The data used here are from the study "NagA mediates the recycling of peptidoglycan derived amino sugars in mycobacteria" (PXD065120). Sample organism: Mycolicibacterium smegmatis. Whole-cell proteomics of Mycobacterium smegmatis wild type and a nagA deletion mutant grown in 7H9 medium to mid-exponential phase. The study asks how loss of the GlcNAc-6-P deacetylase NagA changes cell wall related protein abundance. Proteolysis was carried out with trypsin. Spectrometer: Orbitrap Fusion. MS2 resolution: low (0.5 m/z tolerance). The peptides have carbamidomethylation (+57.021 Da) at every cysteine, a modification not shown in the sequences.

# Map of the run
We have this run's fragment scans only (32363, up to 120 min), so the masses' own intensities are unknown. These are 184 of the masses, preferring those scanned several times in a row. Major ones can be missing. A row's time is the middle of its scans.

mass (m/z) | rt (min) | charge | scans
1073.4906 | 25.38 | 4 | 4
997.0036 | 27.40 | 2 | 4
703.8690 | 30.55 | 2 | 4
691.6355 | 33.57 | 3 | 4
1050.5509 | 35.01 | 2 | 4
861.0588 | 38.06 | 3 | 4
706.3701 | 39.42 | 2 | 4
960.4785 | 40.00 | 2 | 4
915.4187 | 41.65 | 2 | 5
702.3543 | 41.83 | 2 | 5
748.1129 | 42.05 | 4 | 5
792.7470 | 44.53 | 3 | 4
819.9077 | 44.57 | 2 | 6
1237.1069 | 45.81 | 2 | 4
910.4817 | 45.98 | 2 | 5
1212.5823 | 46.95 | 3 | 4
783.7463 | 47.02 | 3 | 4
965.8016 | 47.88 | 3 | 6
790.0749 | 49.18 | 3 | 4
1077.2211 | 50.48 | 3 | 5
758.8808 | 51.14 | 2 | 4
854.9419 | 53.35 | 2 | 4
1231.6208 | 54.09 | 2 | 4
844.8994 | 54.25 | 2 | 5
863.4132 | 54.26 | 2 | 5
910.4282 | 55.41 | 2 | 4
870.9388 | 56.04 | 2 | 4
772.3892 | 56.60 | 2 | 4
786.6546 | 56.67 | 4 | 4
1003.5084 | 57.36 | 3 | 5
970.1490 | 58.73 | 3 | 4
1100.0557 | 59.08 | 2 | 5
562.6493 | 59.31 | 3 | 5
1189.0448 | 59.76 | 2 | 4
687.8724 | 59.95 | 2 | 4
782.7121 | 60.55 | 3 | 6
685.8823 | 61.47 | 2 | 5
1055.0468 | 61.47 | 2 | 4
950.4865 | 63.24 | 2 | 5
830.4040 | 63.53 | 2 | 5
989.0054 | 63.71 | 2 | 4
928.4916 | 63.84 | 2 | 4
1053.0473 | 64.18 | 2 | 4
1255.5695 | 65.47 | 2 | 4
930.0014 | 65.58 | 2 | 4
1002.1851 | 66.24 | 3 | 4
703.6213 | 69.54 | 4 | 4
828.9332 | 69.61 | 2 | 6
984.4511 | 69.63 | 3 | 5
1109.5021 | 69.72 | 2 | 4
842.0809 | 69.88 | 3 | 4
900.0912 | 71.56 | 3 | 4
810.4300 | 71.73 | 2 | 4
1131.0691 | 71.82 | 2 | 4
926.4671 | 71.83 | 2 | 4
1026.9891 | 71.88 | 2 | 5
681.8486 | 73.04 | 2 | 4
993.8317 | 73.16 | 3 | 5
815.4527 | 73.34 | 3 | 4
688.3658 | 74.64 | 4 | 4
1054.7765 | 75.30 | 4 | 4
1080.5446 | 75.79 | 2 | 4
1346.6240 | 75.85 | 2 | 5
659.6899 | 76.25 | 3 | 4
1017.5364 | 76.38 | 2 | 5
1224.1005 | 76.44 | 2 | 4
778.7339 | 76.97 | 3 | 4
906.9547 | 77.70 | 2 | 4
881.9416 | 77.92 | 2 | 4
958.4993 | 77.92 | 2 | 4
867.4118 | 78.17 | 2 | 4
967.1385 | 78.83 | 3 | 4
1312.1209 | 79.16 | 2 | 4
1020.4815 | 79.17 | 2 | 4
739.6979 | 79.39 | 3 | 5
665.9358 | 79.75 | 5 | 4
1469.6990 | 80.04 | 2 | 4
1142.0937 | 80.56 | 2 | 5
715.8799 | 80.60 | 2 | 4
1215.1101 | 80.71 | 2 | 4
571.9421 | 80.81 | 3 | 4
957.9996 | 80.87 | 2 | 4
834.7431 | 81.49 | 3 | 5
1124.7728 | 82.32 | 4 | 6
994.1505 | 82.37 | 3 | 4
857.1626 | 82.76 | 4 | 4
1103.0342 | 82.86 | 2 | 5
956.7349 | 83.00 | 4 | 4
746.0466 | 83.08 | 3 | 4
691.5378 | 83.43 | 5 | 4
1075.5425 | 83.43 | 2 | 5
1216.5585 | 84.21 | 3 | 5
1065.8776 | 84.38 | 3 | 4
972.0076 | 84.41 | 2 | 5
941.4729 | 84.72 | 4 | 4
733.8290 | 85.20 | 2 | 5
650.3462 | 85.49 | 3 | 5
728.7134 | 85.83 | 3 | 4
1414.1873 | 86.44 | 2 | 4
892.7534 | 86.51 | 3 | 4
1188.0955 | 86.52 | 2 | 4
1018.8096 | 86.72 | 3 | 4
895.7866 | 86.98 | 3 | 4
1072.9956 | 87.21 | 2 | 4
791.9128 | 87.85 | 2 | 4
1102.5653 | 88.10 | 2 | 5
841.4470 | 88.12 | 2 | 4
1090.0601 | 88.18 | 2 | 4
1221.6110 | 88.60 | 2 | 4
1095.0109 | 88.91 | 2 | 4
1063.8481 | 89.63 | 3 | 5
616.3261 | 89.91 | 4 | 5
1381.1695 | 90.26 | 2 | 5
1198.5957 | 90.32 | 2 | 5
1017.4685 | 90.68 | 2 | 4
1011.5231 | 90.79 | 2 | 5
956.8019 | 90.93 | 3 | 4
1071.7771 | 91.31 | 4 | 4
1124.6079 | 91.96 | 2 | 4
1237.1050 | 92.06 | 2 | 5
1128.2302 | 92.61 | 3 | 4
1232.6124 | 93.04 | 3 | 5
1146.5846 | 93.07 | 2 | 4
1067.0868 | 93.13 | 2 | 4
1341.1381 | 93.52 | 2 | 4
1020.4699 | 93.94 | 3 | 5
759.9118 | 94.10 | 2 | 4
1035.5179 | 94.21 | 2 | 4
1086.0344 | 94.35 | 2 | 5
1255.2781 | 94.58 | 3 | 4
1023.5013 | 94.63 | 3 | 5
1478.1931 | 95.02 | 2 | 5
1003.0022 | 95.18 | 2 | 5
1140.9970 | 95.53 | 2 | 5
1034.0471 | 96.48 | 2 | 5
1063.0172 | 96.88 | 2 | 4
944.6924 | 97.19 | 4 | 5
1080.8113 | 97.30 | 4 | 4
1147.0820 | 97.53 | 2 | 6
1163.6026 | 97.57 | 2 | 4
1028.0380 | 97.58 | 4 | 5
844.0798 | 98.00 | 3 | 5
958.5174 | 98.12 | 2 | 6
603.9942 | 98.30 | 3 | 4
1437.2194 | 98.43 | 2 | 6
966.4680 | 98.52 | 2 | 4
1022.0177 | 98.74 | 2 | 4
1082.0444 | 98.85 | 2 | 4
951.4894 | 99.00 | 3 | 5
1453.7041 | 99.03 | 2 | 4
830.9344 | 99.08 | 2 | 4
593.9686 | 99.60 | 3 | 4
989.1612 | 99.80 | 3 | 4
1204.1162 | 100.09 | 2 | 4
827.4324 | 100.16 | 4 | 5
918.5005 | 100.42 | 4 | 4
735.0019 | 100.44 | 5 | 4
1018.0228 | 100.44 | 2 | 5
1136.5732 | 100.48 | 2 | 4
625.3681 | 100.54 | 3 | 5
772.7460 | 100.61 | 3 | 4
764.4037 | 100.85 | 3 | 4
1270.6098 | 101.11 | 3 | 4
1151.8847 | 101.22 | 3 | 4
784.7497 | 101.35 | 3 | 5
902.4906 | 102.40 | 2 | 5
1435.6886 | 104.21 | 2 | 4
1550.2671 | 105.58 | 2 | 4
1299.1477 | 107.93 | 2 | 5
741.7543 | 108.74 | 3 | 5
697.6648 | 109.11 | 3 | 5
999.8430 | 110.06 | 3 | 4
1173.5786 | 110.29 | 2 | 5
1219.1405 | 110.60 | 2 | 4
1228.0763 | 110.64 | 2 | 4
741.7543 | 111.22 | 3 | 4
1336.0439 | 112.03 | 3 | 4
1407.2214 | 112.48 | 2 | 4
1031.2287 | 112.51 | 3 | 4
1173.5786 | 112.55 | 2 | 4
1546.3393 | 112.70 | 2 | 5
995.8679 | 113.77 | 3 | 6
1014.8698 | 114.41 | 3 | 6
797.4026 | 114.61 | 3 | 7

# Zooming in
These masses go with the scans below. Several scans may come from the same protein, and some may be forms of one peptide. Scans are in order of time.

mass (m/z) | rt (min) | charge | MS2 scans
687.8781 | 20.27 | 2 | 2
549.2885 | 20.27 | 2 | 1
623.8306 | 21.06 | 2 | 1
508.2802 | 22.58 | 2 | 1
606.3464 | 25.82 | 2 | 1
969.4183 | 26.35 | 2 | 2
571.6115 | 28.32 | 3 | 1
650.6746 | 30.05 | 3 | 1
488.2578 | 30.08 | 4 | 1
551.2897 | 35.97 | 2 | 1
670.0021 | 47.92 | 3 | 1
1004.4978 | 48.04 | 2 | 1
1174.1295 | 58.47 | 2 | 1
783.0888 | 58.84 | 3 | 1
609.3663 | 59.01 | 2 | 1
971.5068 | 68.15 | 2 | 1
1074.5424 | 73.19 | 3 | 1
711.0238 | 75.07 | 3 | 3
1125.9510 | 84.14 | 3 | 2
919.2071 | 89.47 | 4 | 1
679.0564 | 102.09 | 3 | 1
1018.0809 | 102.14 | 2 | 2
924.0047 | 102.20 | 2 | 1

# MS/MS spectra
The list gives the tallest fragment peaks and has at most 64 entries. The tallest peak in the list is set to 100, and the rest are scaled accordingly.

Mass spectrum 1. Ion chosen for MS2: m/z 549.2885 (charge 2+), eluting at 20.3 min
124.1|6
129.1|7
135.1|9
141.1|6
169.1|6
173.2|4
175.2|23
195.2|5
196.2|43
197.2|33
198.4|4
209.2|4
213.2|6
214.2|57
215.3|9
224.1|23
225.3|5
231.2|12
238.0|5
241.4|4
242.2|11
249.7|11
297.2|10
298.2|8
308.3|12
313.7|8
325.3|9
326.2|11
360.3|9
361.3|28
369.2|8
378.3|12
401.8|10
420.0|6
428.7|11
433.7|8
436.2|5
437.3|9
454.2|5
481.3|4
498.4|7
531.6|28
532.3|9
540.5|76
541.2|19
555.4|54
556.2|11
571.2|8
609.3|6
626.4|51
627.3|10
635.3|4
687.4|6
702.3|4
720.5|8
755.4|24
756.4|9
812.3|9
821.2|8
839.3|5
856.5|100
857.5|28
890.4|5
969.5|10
Rank 1: QLTEAGHSVR [confident]
Source protein: Coenzyme A biosynthesis bifunctional protein CoaBC (coaBC, A0QWT2)
Interpreted peaks: y8 at 856.5, p-H2O^2 at 540.5, a2 at 214.2, y5 at 555.4, y6 at 626.4, y3 at 361.3, y8 isotope at 857.5, y7 at 755.4, b2-H2O at 224.1, y1 at 175.2, y7^2 at 378.3, y8^2 at 428.7, b3-NH3 at 326.2, b2 at 242.2, y9 at 969.5, y6 isotope at 627.3, y7 isotope at 756.4, b3-H2O at 325.3, y6^2 at 313.7, y4 at 498.4, y6-NH3 at 609.3, b4-H2O at 454.2, y4-NH3 at 481.3

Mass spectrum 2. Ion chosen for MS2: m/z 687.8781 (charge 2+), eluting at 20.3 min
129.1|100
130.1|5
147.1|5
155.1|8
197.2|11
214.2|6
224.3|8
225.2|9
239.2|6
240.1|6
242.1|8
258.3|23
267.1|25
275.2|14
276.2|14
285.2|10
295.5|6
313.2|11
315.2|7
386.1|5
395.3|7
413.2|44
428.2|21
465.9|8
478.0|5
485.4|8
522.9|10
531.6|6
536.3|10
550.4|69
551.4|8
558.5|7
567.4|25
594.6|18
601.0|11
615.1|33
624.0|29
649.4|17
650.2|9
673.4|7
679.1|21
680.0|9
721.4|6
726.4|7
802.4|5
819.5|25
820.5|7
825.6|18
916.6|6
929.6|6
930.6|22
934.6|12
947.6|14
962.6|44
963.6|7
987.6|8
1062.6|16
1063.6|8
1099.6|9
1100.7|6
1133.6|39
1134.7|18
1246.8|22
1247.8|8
Rank 1: KLADQGLVHHEK [confident]
Source protein: Manganese transport regulator (sirR, I7G0F8)
Interpreted peaks: y1-H2O at 129.1, y4 or b10^2 at 550.4, y3 at 413.2, b9 at 962.6, y10 at 1133.6, b11^2 or y11-H2O^2 at 615.1, y11^2 at 624.0, y7 at 819.5, y10^2 at 567.4, y2-H2O at 258.3, y8-NH3 at 930.6, y11 at 1246.8, b4 at 428.2, p-H2O^2 at 679.1, b8 at 825.6, y10 isotope at 1134.7, y5 at 649.4, y9 at 1062.6, y8 at 947.6, y2 at 276.2, a9 at 934.6, b3 at 313.2, y9-H2O^2 at 522.9, a3 at 285.2, b2-NH3 at 225.2, b10 at 1099.6, b2-H2O at 224.3, y11 isotope at 1247.8, y9 isotope at 1063.6, b7 at 726.4, y10-H2O^2 at 558.5, b9 isotope at 963.6, y3-H2O at 395.3, y7 isotope at 820.5, b10 isotope at 1100.7, a2 at 214.2, y8-H2O at 929.6, y1 at 147.1

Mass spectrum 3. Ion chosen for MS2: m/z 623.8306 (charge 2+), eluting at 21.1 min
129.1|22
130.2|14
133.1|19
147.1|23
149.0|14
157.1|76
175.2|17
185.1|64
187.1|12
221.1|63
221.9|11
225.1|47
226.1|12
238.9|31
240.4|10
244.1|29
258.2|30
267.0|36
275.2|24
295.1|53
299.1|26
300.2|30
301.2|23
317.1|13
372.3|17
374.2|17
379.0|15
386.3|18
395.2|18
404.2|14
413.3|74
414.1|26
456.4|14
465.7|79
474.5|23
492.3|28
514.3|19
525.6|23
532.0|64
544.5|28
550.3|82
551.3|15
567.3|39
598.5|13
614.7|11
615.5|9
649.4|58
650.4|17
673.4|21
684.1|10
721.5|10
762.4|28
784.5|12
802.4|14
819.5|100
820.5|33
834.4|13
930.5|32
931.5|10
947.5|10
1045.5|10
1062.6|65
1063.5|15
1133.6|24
Against scan 2, this peptide measures about 128.10 Da lighter. Shared peaks include that scan's y1, y3, y5, y7, y8, y9, y10 and y10^2. Moved by the same mass: that scan's b3 to 185.1 (b2 here), b4 to 300.2 (b3 here), b9 to 834.4 (b8 here).
Rank 1: LADQGLVHHEK [confident]
Source protein: Manganese transport regulator (sirR, I7G0F8)
Interpreted peaks: y7 at 819.5, y4 at 550.3, a2 at 157.1, y3 at 413.3, y9 at 1062.6, y9^2 at 532.0, b2 at 185.1, y5 at 649.4, y10^2 at 567.3, y7 isotope at 820.5, y2-H2O at 258.2, b3 at 300.2, y6 at 762.4, y3 isotope at 414.1, y10 at 1133.6, y8^2 at 474.5, y1 at 147.1, y1-H2O at 129.1, y3-H2O at 395.2, y5 isotope at 650.4, y4 isotope at 551.3, y9 isotope at 1063.5, y7-NH3 at 802.4, b8 at 834.4, y8 at 947.5, y9-NH3 at 1045.5

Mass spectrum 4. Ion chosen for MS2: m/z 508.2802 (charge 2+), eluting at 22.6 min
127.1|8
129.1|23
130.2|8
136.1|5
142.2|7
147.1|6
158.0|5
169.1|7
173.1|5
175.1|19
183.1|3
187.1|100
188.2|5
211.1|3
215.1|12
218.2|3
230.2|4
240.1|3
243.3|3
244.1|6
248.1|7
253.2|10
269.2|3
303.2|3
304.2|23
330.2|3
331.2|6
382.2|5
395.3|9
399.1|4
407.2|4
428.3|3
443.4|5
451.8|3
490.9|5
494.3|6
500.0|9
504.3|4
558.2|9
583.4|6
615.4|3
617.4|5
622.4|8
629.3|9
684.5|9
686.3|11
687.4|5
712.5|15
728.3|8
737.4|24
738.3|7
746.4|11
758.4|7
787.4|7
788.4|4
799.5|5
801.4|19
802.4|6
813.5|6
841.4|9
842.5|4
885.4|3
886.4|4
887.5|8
Rank 1: LRELAEER [confident]
Source protein: tRNA N6-adenosine threonylcarbamoyltransferase (tsaD, A0QSS1)
Interpreted peaks: y2 at 304.2, y1 at 175.1, b6 at 712.5, y6 at 746.4, b2-NH3 at 253.2, b7 at 841.4, y6-H2O at 728.3, b4-H2O at 494.3, b5 at 583.4, a7 at 813.5, b3-NH3 at 382.2, y5 at 617.4, y1-NH3 at 158.0, b7 isotope at 842.5, b3 at 399.1, y4 at 504.3, y7^2 at 451.8, y7-NH3 at 885.4

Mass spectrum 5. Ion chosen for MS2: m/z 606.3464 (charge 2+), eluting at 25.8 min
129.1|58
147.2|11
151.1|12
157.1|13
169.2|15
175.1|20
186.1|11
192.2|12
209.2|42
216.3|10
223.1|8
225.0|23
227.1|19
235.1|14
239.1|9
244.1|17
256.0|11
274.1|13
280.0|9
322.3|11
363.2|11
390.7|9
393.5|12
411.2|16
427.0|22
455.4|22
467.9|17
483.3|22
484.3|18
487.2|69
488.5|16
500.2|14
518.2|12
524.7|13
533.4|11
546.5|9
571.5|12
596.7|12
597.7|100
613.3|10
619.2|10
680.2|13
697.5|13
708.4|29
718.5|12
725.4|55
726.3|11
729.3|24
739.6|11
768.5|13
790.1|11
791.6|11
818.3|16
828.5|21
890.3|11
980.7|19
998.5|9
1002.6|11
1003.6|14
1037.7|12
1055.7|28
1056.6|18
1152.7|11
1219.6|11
Rank 1: RGAVVLEPASGR [confident]
Source protein: Coenzyme A biosynthesis bifunctional protein CoaBC (coaBC, A0QWT2)
Interpreted peaks: p-H2O^2 at 597.7, y5 at 487.2, a1 at 129.1, b7 at 725.4, b7-NH3 at 708.4, y11 at 1055.7, y7 at 729.3, b5 at 483.3, y8 at 828.5, y1 at 175.1, b10 at 980.7, y11 isotope at 1056.6, y1-H2O at 157.1, a7 at 697.5, b11 at 1037.7, b7 isotope at 726.3, a2 at 186.1, y10 at 998.5

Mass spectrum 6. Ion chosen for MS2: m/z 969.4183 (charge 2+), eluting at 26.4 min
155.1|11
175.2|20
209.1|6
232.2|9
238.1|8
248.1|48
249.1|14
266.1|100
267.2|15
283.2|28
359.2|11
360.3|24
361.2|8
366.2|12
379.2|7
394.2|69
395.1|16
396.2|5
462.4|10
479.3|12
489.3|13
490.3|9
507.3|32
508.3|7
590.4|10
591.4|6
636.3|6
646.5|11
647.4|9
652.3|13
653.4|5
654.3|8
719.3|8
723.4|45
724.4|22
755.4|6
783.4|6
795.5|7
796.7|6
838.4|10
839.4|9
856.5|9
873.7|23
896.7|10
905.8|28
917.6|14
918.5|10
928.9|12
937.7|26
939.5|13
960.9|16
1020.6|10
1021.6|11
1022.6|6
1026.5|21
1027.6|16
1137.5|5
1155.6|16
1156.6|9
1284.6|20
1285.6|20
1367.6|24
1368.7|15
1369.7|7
Rank 1: GAHQLM[Oxidation]EESTDAYEQGR [confident]
Source protein: Cysteine desulfurase (csd, I7FDC2)
Interpreted peaks: b3 at 266.1, b4 at 394.2, b3-H2O at 248.1, y6 at 723.4, b5 at 507.3, y3 at 360.3, y6 isotope at 724.4, y9 at 1026.5, y1 at 175.2, y11 isotope at 1285.6, y11 at 1284.6, b4 isotope at 395.1, y10 at 1155.6, y9 isotope at 1027.6, y4 or b5-H2O at 489.3, y8 at 939.5, y5 at 652.3, a5 at 479.3, a4 at 366.2, y7 at 838.4, y10 isotope at 1156.6, y2 at 232.2, y3 isotope at 361.2, a3 at 238.1, b6 at 654.3, b5 isotope at 508.3, b7 at 783.4, b6-H2O at 636.3, a7 at 755.4, y10-H2O at 1137.5, y5 isotope at 653.4

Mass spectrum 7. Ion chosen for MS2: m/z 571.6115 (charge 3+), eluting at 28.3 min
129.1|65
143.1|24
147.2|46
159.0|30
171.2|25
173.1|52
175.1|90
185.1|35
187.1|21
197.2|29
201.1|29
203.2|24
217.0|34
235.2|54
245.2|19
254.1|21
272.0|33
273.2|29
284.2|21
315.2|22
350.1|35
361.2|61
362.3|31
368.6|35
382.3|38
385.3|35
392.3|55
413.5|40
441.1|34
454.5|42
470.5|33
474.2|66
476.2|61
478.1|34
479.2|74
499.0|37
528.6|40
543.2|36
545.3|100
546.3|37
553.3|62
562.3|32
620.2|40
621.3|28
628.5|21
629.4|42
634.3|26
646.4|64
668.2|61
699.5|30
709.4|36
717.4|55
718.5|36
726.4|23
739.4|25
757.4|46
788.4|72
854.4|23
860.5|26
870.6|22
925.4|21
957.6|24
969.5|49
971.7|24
Rank 1: TDPHTSSQAAATAIADR [confident]
Source protein: Purine nucleoside phosphorylase (MSMEG_1701, A0QT39)
Interpreted peaks: y5 at 545.3, y1 at 175.1, y8 at 788.4, y4 at 474.2, y6 at 646.4, y3 at 361.2, y7 at 717.4, b13^2 at 620.2, b10^2 at 499.0, y5 isotope at 546.3, b7 at 726.4, b8 at 854.4, b9 at 925.4, y6-H2O at 628.5

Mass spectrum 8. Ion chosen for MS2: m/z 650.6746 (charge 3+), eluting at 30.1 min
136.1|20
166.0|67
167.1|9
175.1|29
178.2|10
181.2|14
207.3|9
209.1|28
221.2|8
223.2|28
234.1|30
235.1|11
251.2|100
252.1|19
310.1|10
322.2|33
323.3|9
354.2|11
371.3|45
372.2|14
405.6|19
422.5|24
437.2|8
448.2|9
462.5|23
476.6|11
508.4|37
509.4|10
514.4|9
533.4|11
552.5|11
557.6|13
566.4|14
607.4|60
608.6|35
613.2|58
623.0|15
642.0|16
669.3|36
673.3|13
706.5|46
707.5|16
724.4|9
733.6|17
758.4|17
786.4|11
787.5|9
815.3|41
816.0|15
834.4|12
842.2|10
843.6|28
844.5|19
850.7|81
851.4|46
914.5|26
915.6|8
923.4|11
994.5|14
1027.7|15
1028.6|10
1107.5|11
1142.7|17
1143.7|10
Rank 1: IHAYEGHDLAHVVHPVR [confident]
Source protein: Purine nucleoside phosphorylase (MSMEG_1701, A0QT39)
Interpreted peaks: b2 at 251.2, y15^2 at 850.7, y5 at 607.4, y16^3 at 613.2, y6 at 706.5, y3 at 371.3, y14^2 at 815.3, y4 at 508.4, y12^2 at 669.3, b3 at 322.2, y1 at 175.1, a2 at 223.2, y7 at 843.6, y8 at 914.5, y7^2 at 422.5, b8^2 at 462.5, imm(Y) at 136.1, y7 isotope at 844.5, y13^2 at 733.6, y10 at 1142.7, y6 isotope at 707.5, y9 at 1027.7, b11^2 at 623.0, y3 isotope at 372.2, b8 at 923.4, b10 at 1107.5, y4 isotope at 509.4, y10 isotope at 1143.7, y9 isotope at 1028.6, y13-H2O^2 at 724.4, y9^2 at 514.4, y8 isotope at 915.6

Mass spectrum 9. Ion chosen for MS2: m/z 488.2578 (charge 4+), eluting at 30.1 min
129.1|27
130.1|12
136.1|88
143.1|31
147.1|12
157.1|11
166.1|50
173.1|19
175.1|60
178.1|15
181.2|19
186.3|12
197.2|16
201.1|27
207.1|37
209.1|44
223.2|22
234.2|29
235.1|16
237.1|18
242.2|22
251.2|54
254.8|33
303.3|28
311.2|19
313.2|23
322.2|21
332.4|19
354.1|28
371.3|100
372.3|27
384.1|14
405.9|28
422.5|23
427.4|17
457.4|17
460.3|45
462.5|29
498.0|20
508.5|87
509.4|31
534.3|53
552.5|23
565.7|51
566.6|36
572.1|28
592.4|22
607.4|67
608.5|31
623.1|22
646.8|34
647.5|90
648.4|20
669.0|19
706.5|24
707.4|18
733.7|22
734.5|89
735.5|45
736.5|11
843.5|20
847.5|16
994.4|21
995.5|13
The same neutral mass as scan 8, at another charge and at about the same time. Recurring here: that scan's y3, y4, y5, y6, y7, y7^2, y12^2 and y13^2.
Rank 1: IHAYEGHDLAHVVHPVR [confident]
Source protein: Purine nucleoside phosphorylase (MSMEG_1701, A0QT39)
Interpreted peaks: y3 at 371.3, imm(Y) at 136.1, y4 at 508.5, y5 at 607.4, y1 at 175.1, b2 at 251.2, y4^2 at 254.8, y4 isotope at 509.4, y5 isotope at 608.5, b8^2 at 462.5, y10^2 at 572.1, y3 isotope at 372.3, y6 at 706.5, y7^2 at 422.5, y13^2 at 733.7, a2 at 223.2, b11^2 at 623.1, b3 at 322.2, y7 at 843.5, y12^2 at 669.0, y3^2 at 186.3, y1-H2O at 157.1

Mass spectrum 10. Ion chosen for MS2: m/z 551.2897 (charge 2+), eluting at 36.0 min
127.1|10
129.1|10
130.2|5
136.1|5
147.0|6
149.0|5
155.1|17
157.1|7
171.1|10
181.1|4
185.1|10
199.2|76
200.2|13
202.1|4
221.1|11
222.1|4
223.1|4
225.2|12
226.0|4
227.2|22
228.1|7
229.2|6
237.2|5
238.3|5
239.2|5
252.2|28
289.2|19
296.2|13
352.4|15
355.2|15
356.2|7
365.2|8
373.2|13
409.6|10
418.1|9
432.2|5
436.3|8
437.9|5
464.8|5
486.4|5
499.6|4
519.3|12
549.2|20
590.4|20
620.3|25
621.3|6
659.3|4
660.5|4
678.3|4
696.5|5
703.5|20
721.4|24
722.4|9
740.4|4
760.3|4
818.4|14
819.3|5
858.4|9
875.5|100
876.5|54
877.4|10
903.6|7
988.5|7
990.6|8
Rank 1: IIGPTAMENR [confident]
Source protein: Cysteine desulfurase (csd, I7FDC2)
Interpreted peaks: y8 at 875.5, a2 at 199.2, y8 isotope at 876.5, y5 at 620.3, y6 at 721.4, b2 at 227.2, y6-H2O at 703.5, y4 at 549.2, y2 at 289.2, y6-H2O^2 at 352.4, y7 at 818.4, y6 isotope at 722.4, y3 at 418.1, y8-NH3 at 858.4, y9 at 988.5, y1-H2O at 157.1, y5 isotope at 621.3, y7 isotope at 819.3

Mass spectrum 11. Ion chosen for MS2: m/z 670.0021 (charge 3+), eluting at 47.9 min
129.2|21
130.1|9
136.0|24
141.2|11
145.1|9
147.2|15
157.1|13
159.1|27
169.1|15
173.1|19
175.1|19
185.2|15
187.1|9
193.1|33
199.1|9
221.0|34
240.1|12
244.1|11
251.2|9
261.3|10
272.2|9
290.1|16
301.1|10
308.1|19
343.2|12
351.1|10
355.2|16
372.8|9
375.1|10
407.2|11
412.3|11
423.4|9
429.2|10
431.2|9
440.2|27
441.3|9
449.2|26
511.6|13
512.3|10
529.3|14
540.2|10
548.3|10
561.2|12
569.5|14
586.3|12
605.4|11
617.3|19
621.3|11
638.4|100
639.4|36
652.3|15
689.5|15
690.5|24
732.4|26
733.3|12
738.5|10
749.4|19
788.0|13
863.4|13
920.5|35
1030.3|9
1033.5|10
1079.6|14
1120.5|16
Rank 1: DPHGDPIPAADGQVPTPPAR [probable]
Source protein: Manganese transport regulator (sirR, I7G0F8)
Interpreted peaks: y6 at 638.4, y6 isotope at 639.4, y4^2 at 221.0, y4 at 440.2, b7 at 732.4, y1 at 175.1, a2 at 185.2, y1-H2O at 157.1, y3 at 343.2, b7 isotope at 733.3, b4 at 407.2, y4 isotope at 441.3

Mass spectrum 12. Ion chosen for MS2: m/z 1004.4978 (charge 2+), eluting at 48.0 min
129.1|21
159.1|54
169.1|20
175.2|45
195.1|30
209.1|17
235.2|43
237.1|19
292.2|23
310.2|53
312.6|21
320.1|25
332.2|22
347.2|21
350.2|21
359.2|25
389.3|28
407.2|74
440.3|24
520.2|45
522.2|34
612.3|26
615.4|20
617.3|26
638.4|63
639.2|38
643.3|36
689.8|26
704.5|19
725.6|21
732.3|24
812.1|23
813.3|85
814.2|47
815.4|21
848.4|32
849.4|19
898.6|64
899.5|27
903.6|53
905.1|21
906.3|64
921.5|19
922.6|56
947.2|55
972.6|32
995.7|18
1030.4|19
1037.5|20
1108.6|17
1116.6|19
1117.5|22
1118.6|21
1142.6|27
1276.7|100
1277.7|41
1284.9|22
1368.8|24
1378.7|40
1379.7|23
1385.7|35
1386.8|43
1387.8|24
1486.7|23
Same neutral mass as scan 11, in a different charge state and at about the same time. The peaks in common include scan 11's b4, b7, y1, y4 and y6.
Rank 1: DPHGDPIPAADGQVPTPPAR [confident]
Source protein: Manganese transport regulator (sirR, I7G0F8)
Interpreted peaks: y13 at 1276.7, b4 at 407.2, y18^2 at 898.6, y6 at 638.4, y9 at 922.6, y19^2 at 947.2, y1 at 175.2, y13 isotope at 1277.7, b5 at 522.2, b2-H2O at 195.1, b4-H2O at 389.3, b7 at 732.3, y4 at 440.3, y15 at 1486.7, b3-H2O at 332.2, b3 at 350.2, y10 at 1037.5, a7 at 704.5, p-H2O^2 at 995.7, y11 at 1108.6

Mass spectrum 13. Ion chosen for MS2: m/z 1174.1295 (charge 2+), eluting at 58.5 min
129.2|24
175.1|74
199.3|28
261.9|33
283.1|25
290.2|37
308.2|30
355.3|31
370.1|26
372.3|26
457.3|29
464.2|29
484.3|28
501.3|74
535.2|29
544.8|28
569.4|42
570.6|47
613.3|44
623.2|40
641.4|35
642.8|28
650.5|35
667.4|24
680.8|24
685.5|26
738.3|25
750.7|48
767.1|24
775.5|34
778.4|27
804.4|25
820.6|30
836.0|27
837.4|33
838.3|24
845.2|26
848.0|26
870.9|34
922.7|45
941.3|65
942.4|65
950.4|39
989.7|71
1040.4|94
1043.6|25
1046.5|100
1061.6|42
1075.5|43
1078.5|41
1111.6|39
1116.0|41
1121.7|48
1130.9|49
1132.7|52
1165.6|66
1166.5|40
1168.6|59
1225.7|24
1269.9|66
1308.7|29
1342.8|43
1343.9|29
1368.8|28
Rank 1: VVAFSHHSNVTGAVAPVAELVSR [confident]
Source protein: Cysteine desulfurase (csd, I7FDC2)
Interpreted peaks: y10 at 1040.4, y1 at 175.1, y13 at 1269.9, y9 at 941.3, y12 at 1168.6, y18^2 at 922.7, b10 at 1078.5, b6-H2O at 623.2, y11 at 1111.6, b6 at 641.4, b17^2 or a8 at 837.4, y2 at 261.9, y4-NH3 at 457.3, y14 at 1368.8, b2 at 199.3, b7 at 778.4, b21^2 at 1043.6

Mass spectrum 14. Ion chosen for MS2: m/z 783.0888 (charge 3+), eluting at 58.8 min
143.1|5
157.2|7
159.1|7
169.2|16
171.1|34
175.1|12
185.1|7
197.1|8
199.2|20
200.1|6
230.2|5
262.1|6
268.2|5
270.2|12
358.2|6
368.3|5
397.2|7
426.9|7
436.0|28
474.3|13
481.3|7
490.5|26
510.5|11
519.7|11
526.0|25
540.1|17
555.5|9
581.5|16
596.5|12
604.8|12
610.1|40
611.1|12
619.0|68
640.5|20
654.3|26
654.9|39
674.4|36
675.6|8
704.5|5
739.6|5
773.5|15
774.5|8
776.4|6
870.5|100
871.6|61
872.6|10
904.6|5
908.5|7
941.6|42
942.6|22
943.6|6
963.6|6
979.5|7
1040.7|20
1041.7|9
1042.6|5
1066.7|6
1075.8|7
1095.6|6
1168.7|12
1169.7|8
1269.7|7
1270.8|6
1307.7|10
Same neutral mass as scan 13, at another charge and at about the same time. The peaks in common include that scan's b2, y1, y2, y9, y10, y12 and y13.
Rank 1: VVAFSHHSNVTGAVAPVAELVSR [confident]
Source protein: Cysteine desulfurase (csd, I7FDC2)
Interpreted peaks: y8 at 870.5, b12^2 at 619.0, y8 isotope at 871.6, y9 at 941.6, y6 at 674.4, a2 at 171.1, y8^2 at 436.0, b9^2 at 490.5, b13^2 at 654.3, b16^3 at 526.0, y9 isotope at 942.6, y10 at 1040.7, b2 at 199.2, b10^2 at 540.1, b11-H2O^2 at 581.5, y7 at 773.5, y4 at 474.3, y1 at 175.1, b3 at 270.2, y12 at 1168.7, b13 at 1307.7, y10 isotope at 1041.7, y12 isotope at 1169.7, y7 isotope at 774.5, y13 at 1269.7, b9 at 979.5, y1-H2O at 157.2, y13 isotope at 1270.8, y2 at 262.1, b15^2 at 739.6

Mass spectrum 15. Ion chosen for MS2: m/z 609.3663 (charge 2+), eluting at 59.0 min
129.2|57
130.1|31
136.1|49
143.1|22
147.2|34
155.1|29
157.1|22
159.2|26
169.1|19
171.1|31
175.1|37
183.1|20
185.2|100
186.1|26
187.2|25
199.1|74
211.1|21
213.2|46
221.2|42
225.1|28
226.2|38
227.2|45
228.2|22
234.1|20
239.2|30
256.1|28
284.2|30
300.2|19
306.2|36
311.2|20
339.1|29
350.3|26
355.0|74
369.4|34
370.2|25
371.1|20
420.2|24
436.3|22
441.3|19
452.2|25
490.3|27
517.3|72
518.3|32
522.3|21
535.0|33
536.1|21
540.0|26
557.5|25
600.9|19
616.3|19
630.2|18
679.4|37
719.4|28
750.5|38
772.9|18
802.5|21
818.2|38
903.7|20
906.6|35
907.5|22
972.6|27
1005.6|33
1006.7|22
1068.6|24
Rank 1: IVVGVAGGIAAYK [confident]
Source protein: Coenzyme A biosynthesis bifunctional protein CoaBC (coaBC, A0QWT2)
Interpreted peaks: a2 at 185.2, y1-H2O at 129.2, imm(Y) at 136.1, b2 at 213.2, y8 at 750.5, y7 at 679.4, y10 at 906.6, y1 at 147.2, b4 at 369.4, y11 at 1005.6, a3 at 284.2, y4 at 452.2, y11 isotope at 1006.7, y10 isotope at 907.5

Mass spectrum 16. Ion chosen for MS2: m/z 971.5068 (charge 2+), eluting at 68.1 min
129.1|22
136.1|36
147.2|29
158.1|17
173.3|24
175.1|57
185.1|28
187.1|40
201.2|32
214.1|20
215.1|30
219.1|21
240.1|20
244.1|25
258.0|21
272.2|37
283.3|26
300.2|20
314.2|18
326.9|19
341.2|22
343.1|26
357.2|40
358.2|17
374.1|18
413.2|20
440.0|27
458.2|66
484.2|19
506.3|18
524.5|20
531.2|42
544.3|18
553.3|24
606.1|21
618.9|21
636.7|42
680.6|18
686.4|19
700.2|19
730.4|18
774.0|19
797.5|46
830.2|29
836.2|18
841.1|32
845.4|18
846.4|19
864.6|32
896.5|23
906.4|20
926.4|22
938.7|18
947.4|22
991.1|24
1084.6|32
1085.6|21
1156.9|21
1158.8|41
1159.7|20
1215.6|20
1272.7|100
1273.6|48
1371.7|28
Rank 1: TLGADLVGMSTVHETIAAR [confident]
Source protein: Purine nucleoside phosphorylase (MSMEG_1701, A0QT39)
Interpreted peaks: y12 at 1272.7, b5 at 458.2, y1 at 175.1, y12 isotope at 1273.6, y7 at 797.5, y5 at 531.2, y12^2 at 636.7, a2 at 187.1, b3 at 272.2, y17^2 at 864.6, y10 at 1084.6, b2 at 215.1, y13 at 1371.7, b4 at 343.1, a3 at 244.1, b6-H2O at 553.3, y8 at 896.5, y10 isotope at 1085.6, y3-NH3 at 300.2, y4-NH3 at 413.2, y11 at 1215.6, y13^2 at 686.4, y16^2 at 836.2, y1-NH3 at 158.1

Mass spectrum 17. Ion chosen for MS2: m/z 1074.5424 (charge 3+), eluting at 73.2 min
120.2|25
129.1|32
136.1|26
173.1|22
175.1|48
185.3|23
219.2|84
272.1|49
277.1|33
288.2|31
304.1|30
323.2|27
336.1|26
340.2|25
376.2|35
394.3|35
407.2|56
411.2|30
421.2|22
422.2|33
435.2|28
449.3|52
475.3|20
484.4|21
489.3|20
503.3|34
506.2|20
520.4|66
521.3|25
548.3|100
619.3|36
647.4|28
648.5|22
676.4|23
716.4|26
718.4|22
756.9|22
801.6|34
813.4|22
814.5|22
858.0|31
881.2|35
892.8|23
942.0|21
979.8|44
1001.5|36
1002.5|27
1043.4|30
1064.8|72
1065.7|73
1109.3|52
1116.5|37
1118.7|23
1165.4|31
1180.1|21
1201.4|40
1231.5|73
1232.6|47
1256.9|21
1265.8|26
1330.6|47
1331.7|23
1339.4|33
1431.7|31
Rank 1: FVGAATFEALSGNPVHTGVFTDVHEVQHVR [probable]
Source protein: Coenzyme A biosynthesis bifunctional protein CoaBC (coaBC, A0QWT2)
Interpreted peaks: a2 at 219.2, y19^2 at 1064.8, y1 at 175.1, y15^2 at 881.2, y3 at 411.2, b3 at 304.1, b13 at 1265.8, imm(F) at 120.2, y24^3 at 892.8, b7-H2O at 676.4, y9 at 1118.7

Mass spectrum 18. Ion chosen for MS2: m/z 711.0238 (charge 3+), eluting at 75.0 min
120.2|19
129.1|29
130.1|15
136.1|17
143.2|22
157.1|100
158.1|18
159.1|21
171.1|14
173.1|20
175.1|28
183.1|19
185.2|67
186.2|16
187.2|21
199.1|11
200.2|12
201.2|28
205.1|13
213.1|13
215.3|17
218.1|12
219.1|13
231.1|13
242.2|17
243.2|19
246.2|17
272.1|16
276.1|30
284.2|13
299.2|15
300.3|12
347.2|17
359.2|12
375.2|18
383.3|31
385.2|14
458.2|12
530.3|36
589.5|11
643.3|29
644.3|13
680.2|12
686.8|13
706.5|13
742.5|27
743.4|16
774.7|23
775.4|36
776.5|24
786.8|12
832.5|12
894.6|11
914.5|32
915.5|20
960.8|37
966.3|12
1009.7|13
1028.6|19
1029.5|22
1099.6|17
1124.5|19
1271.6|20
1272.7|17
Rank 1: AIVGFAAETGDANGDVLFHAR [confident]
Source protein: Coenzyme A biosynthesis bifunctional protein CoaBC (coaBC, A0QWT2)
Interpreted peaks: a2 or y1-H2O at 157.1, b2 at 185.2, y4 at 530.3, y8 at 914.5, y3 at 383.3, y5 at 643.3, y1 at 175.1, y6 at 742.5, y12 at 1271.6, y8 isotope at 915.5, imm(F) at 120.2, y9 at 1028.6, y2 at 246.2, y12 isotope at 1272.7, y10 at 1099.6, y6 isotope at 743.4, b3 at 284.2, y5 isotope at 644.3, y15^2 at 786.8, a9 at 832.5

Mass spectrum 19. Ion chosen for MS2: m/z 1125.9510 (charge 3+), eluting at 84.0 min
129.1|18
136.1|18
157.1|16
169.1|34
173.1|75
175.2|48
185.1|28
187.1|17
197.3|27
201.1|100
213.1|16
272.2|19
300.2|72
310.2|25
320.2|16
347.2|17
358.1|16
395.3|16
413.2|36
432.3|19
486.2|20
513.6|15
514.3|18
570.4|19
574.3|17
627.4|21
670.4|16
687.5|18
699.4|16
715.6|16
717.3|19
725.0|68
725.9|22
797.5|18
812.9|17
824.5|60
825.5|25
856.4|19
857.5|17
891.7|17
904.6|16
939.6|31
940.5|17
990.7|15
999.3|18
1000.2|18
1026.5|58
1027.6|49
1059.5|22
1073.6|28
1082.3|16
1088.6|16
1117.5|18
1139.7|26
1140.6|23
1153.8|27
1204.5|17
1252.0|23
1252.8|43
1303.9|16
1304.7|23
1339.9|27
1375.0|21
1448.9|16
Rank 1: TVVLTNAAGGLRPEYTVGQPVLISDHLNLTAR [confident]
Source protein: Purine nucleoside phosphorylase (MSMEG_1701, A0QT39)
Interpreted peaks: b2 at 201.1, a2 at 173.1, b3 at 300.2, y13^2 at 725.0, y7 at 824.5, y9 at 1026.5, y1 at 175.2, y11 at 1252.8, b4 or y7^2 at 413.2, y8 at 939.6, b12 at 1153.8, y10 at 1139.7, y7 isotope at 825.5, y10 isotope at 1140.6, y30^3 at 1059.5, y26^2 at 1375.0, a3 at 272.2, y10^2 at 570.4, imm(Y) at 136.1, y6 at 687.5, y18^2 at 999.3, b5 at 514.3, y5 at 574.3, y3 at 347.2, y8 isotope at 940.5, y13 at 1448.9, b7 at 699.4, y6-NH3 at 670.4, b4-H2O at 395.3, y24^2 at 1303.9, y1-H2O at 157.1

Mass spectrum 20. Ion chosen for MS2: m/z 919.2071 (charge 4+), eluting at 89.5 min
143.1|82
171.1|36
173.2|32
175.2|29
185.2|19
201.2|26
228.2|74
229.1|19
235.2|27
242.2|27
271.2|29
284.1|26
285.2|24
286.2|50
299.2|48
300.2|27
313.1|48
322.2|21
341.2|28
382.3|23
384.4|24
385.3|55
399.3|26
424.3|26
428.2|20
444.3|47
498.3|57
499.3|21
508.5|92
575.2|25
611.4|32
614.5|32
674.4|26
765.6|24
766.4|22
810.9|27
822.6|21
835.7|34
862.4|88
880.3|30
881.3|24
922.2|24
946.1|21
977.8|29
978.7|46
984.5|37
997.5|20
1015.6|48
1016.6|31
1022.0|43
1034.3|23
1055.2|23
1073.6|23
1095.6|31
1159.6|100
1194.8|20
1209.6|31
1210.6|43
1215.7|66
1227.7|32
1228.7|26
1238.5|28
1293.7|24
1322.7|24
Rank 1: AVGALTVLDACQSAPHQPVDLHALDVDYAAFSGHK [confident]
Source protein: Cysteine desulfurase (csd, I7FDC2)
Interpreted peaks: a2 at 143.1, b3 at 228.2, y9^2 at 498.3, b4 at 299.2, b2 at 171.1, y11 at 1209.6, y8 or y16^2 at 880.3, y18^2 or y27-H2O^3 at 977.8, a4 at 271.2, y23^2 at 1238.5, y3 at 341.2, y2 at 284.1, y5 at 575.2, a5 at 384.4, y12 at 1322.7, y4 at 428.2, y22^2 at 1194.8

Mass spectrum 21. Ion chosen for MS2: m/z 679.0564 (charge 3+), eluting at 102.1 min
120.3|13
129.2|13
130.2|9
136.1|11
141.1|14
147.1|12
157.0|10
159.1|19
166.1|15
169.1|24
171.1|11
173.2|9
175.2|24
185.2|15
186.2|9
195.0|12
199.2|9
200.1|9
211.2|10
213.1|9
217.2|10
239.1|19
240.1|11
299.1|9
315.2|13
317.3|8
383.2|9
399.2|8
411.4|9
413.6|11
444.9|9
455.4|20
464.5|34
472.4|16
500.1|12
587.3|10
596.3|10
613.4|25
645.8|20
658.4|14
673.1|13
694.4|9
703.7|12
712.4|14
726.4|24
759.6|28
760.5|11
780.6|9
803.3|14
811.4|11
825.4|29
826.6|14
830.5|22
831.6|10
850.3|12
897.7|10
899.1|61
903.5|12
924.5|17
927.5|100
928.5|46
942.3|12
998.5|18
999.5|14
Rank 1: IGQQADLVVIAPATADLLAR [confident]
Source protein: Coenzyme A biosynthesis bifunctional protein CoaBC (coaBC, A0QWT2)
Interpreted peaks: y9 at 927.5, y9 isotope at 928.5, y9^2 at 464.5, b8 at 825.4, y7 at 759.6, b6 at 613.4, y1 at 175.2, b7 at 726.4, y8 at 830.5, y10 at 998.5, b9 at 924.5, y4 at 472.4, b8 isotope at 826.6, y6 at 658.4, y10 isotope at 999.5, y10^2 at 500.1, b2 at 171.1, y7 isotope at 760.5, y5 at 587.3, y8 isotope at 831.6, b6-NH3 at 596.3, b3 at 299.1

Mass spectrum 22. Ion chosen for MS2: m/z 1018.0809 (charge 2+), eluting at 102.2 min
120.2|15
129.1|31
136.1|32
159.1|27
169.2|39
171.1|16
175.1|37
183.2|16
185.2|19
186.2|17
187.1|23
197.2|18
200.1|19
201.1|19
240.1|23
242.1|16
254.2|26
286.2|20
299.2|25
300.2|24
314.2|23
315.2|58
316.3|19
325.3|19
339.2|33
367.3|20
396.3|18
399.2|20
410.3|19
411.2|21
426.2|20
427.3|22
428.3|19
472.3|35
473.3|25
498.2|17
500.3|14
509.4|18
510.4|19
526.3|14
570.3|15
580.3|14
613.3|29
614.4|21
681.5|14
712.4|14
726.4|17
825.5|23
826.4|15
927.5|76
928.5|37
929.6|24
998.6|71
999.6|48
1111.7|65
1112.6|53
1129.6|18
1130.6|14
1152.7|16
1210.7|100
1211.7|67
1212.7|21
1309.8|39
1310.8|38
Same neutral mass as scan 21, at another charge and at about the same time. The peaks in common include that scan's b3, b6, b7, b8, y1, y4, y9 and y10.
Rank 1: IGQQADLVVIAPATADLLAR [confident]
Source protein: Coenzyme A biosynthesis bifunctional protein CoaBC (coaBC, A0QWT2)
Interpreted peaks: y12 at 1210.7, y9 at 927.5, y10 at 998.6, y12 isotope at 1211.7, y11 at 1111.7, y11 isotope at 1112.6, y10 isotope at 999.6, y13 at 1309.8, y13 isotope at 1310.8, y9 isotope at 928.5, y1 at 175.1, y4 at 472.3, b6 at 613.3, b3 at 299.2, b8 at 825.5, b4 at 427.3, a4 at 399.2, b4-NH3 at 410.3, b5 at 498.2, b7 at 726.4, b2 at 171.1, y5-NH3 at 570.3, b8 isotope at 826.4

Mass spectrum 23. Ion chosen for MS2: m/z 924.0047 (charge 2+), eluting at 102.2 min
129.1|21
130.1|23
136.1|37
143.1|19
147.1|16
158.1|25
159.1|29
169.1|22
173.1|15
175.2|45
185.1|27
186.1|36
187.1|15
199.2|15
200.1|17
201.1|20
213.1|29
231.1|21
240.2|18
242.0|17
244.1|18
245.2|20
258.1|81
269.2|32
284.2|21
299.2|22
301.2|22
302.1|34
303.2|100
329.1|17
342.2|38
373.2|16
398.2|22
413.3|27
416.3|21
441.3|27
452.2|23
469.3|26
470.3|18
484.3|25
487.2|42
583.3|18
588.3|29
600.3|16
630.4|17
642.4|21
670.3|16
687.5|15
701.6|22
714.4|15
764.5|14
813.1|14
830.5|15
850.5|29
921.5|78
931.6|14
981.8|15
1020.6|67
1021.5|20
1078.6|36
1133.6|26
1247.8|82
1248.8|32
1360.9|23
Rank 1: NATEAINLVAYVLGDKR [confident]
Source protein: Cysteine desulfurase (csd, I7FDC2)
Interpreted peaks: y2 at 303.2, y11 at 1247.8, y8 at 921.5, y9 at 1020.6, y1 at 175.2, b5 at 487.2, imm(Y) at 136.1, b2 at 186.1, y11 isotope at 1248.8, b3-H2O at 269.2, y5 at 588.3, y7 at 850.5, y10 at 1133.6, b5-H2O at 469.3, a2 or y1-NH3 at 158.1, y12 at 1360.9, b2-NH3 at 169.1, b4-H2O at 398.2, b4 at 416.3, y9 isotope at 1021.5, b6-NH3 at 583.3, y6-NH3 at 670.3, b6 at 600.3, y6 at 687.5, b7 at 714.4

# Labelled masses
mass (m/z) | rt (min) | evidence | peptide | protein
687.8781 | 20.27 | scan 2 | KLADQGLVHHEK | sirR
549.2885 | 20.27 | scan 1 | QLTEAGHSVR | coaBC
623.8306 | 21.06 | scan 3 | LADQGLVHHEK | sirR
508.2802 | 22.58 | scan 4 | LRELAEER | tsaD
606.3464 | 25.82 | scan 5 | RGAVVLEPASGR | coaBC
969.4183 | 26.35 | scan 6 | GAHQLM[Oxidation]EESTDAYEQGR | csd
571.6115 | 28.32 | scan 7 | TDPHTSSQAAATAIADR | Purine nucleoside phosphorylase (A0QT39)
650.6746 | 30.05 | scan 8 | IHAYEGHDLAHVVHPVR | Purine nucleoside phosphorylase (A0QT39)
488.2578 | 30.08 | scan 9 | IHAYEGHDLAHVVHPVR | Purine nucleoside phosphorylase (A0QT39)
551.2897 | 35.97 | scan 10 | IIGPTAMENR | csd
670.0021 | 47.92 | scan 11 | DPHGDPIPAADGQVPTPPAR | sirR
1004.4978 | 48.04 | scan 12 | DPHGDPIPAADGQVPTPPAR | sirR
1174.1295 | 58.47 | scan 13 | VVAFSHHSNVTGAVAPVAELVSR | csd
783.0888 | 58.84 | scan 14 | VVAFSHHSNVTGAVAPVAELVSR | csd
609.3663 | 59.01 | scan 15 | IVVGVAGGIAAYK | coaBC
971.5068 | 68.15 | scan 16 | TLGADLVGMSTVHETIAAR | Purine nucleoside phosphorylase (A0QT39)
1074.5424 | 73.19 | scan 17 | FVGAATFEALSGNPVHTGVFTDVHEVQHVR | coaBC
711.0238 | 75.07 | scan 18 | AIVGFAAETGDANGDVLFHAR | coaBC
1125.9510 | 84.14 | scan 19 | TVVLTNAAGGLRPEYTVGQPVLISDHLNLTAR | Purine nucleoside phosphorylase (A0QT39)
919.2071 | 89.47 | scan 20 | AVGALTVLDACQSAPHQPVDLHALDVDYAAFSGHK | csd
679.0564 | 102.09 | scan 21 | IGQQADLVVIAPATADLLAR | coaBC
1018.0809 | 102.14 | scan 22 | IGQQADLVVIAPATADLLAR | coaBC
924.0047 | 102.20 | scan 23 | NATEAINLVAYVLGDKR | csd

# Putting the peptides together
- Scans 1, 5, 15, 17, 18, 21 and 22: 6 peptides of Coenzyme A biosynthesis bifunctional protein CoaBC (coaBC, A0QWT2). These scans cover residues 7-19, 26-35, 45-94, 141-152 and 328-348 of its 414 residues.
- Scans 2, 3, 11 and 12: 3 peptides of Manganese transport regulator (sirR, I7G0F8). These scans cover residues 54-65 and 133-152 of its 236 residues.
- Scans 6, 10, 13, 14, 20 and 23: 5 peptides of Cysteine desulfurase (csd, I7FDC2). These scans cover residues 62-78, 97-113, 173-195, 198-232 and 330-339 of its 414 residues.
- Scans 7, 8, 9, 16 and 19: 4 peptides of Purine nucleoside phosphorylase (MSMEG_1701, A0QT39). These scans cover residues 2-18, 85-101, 110-141 and 195-213 of its 264 residues.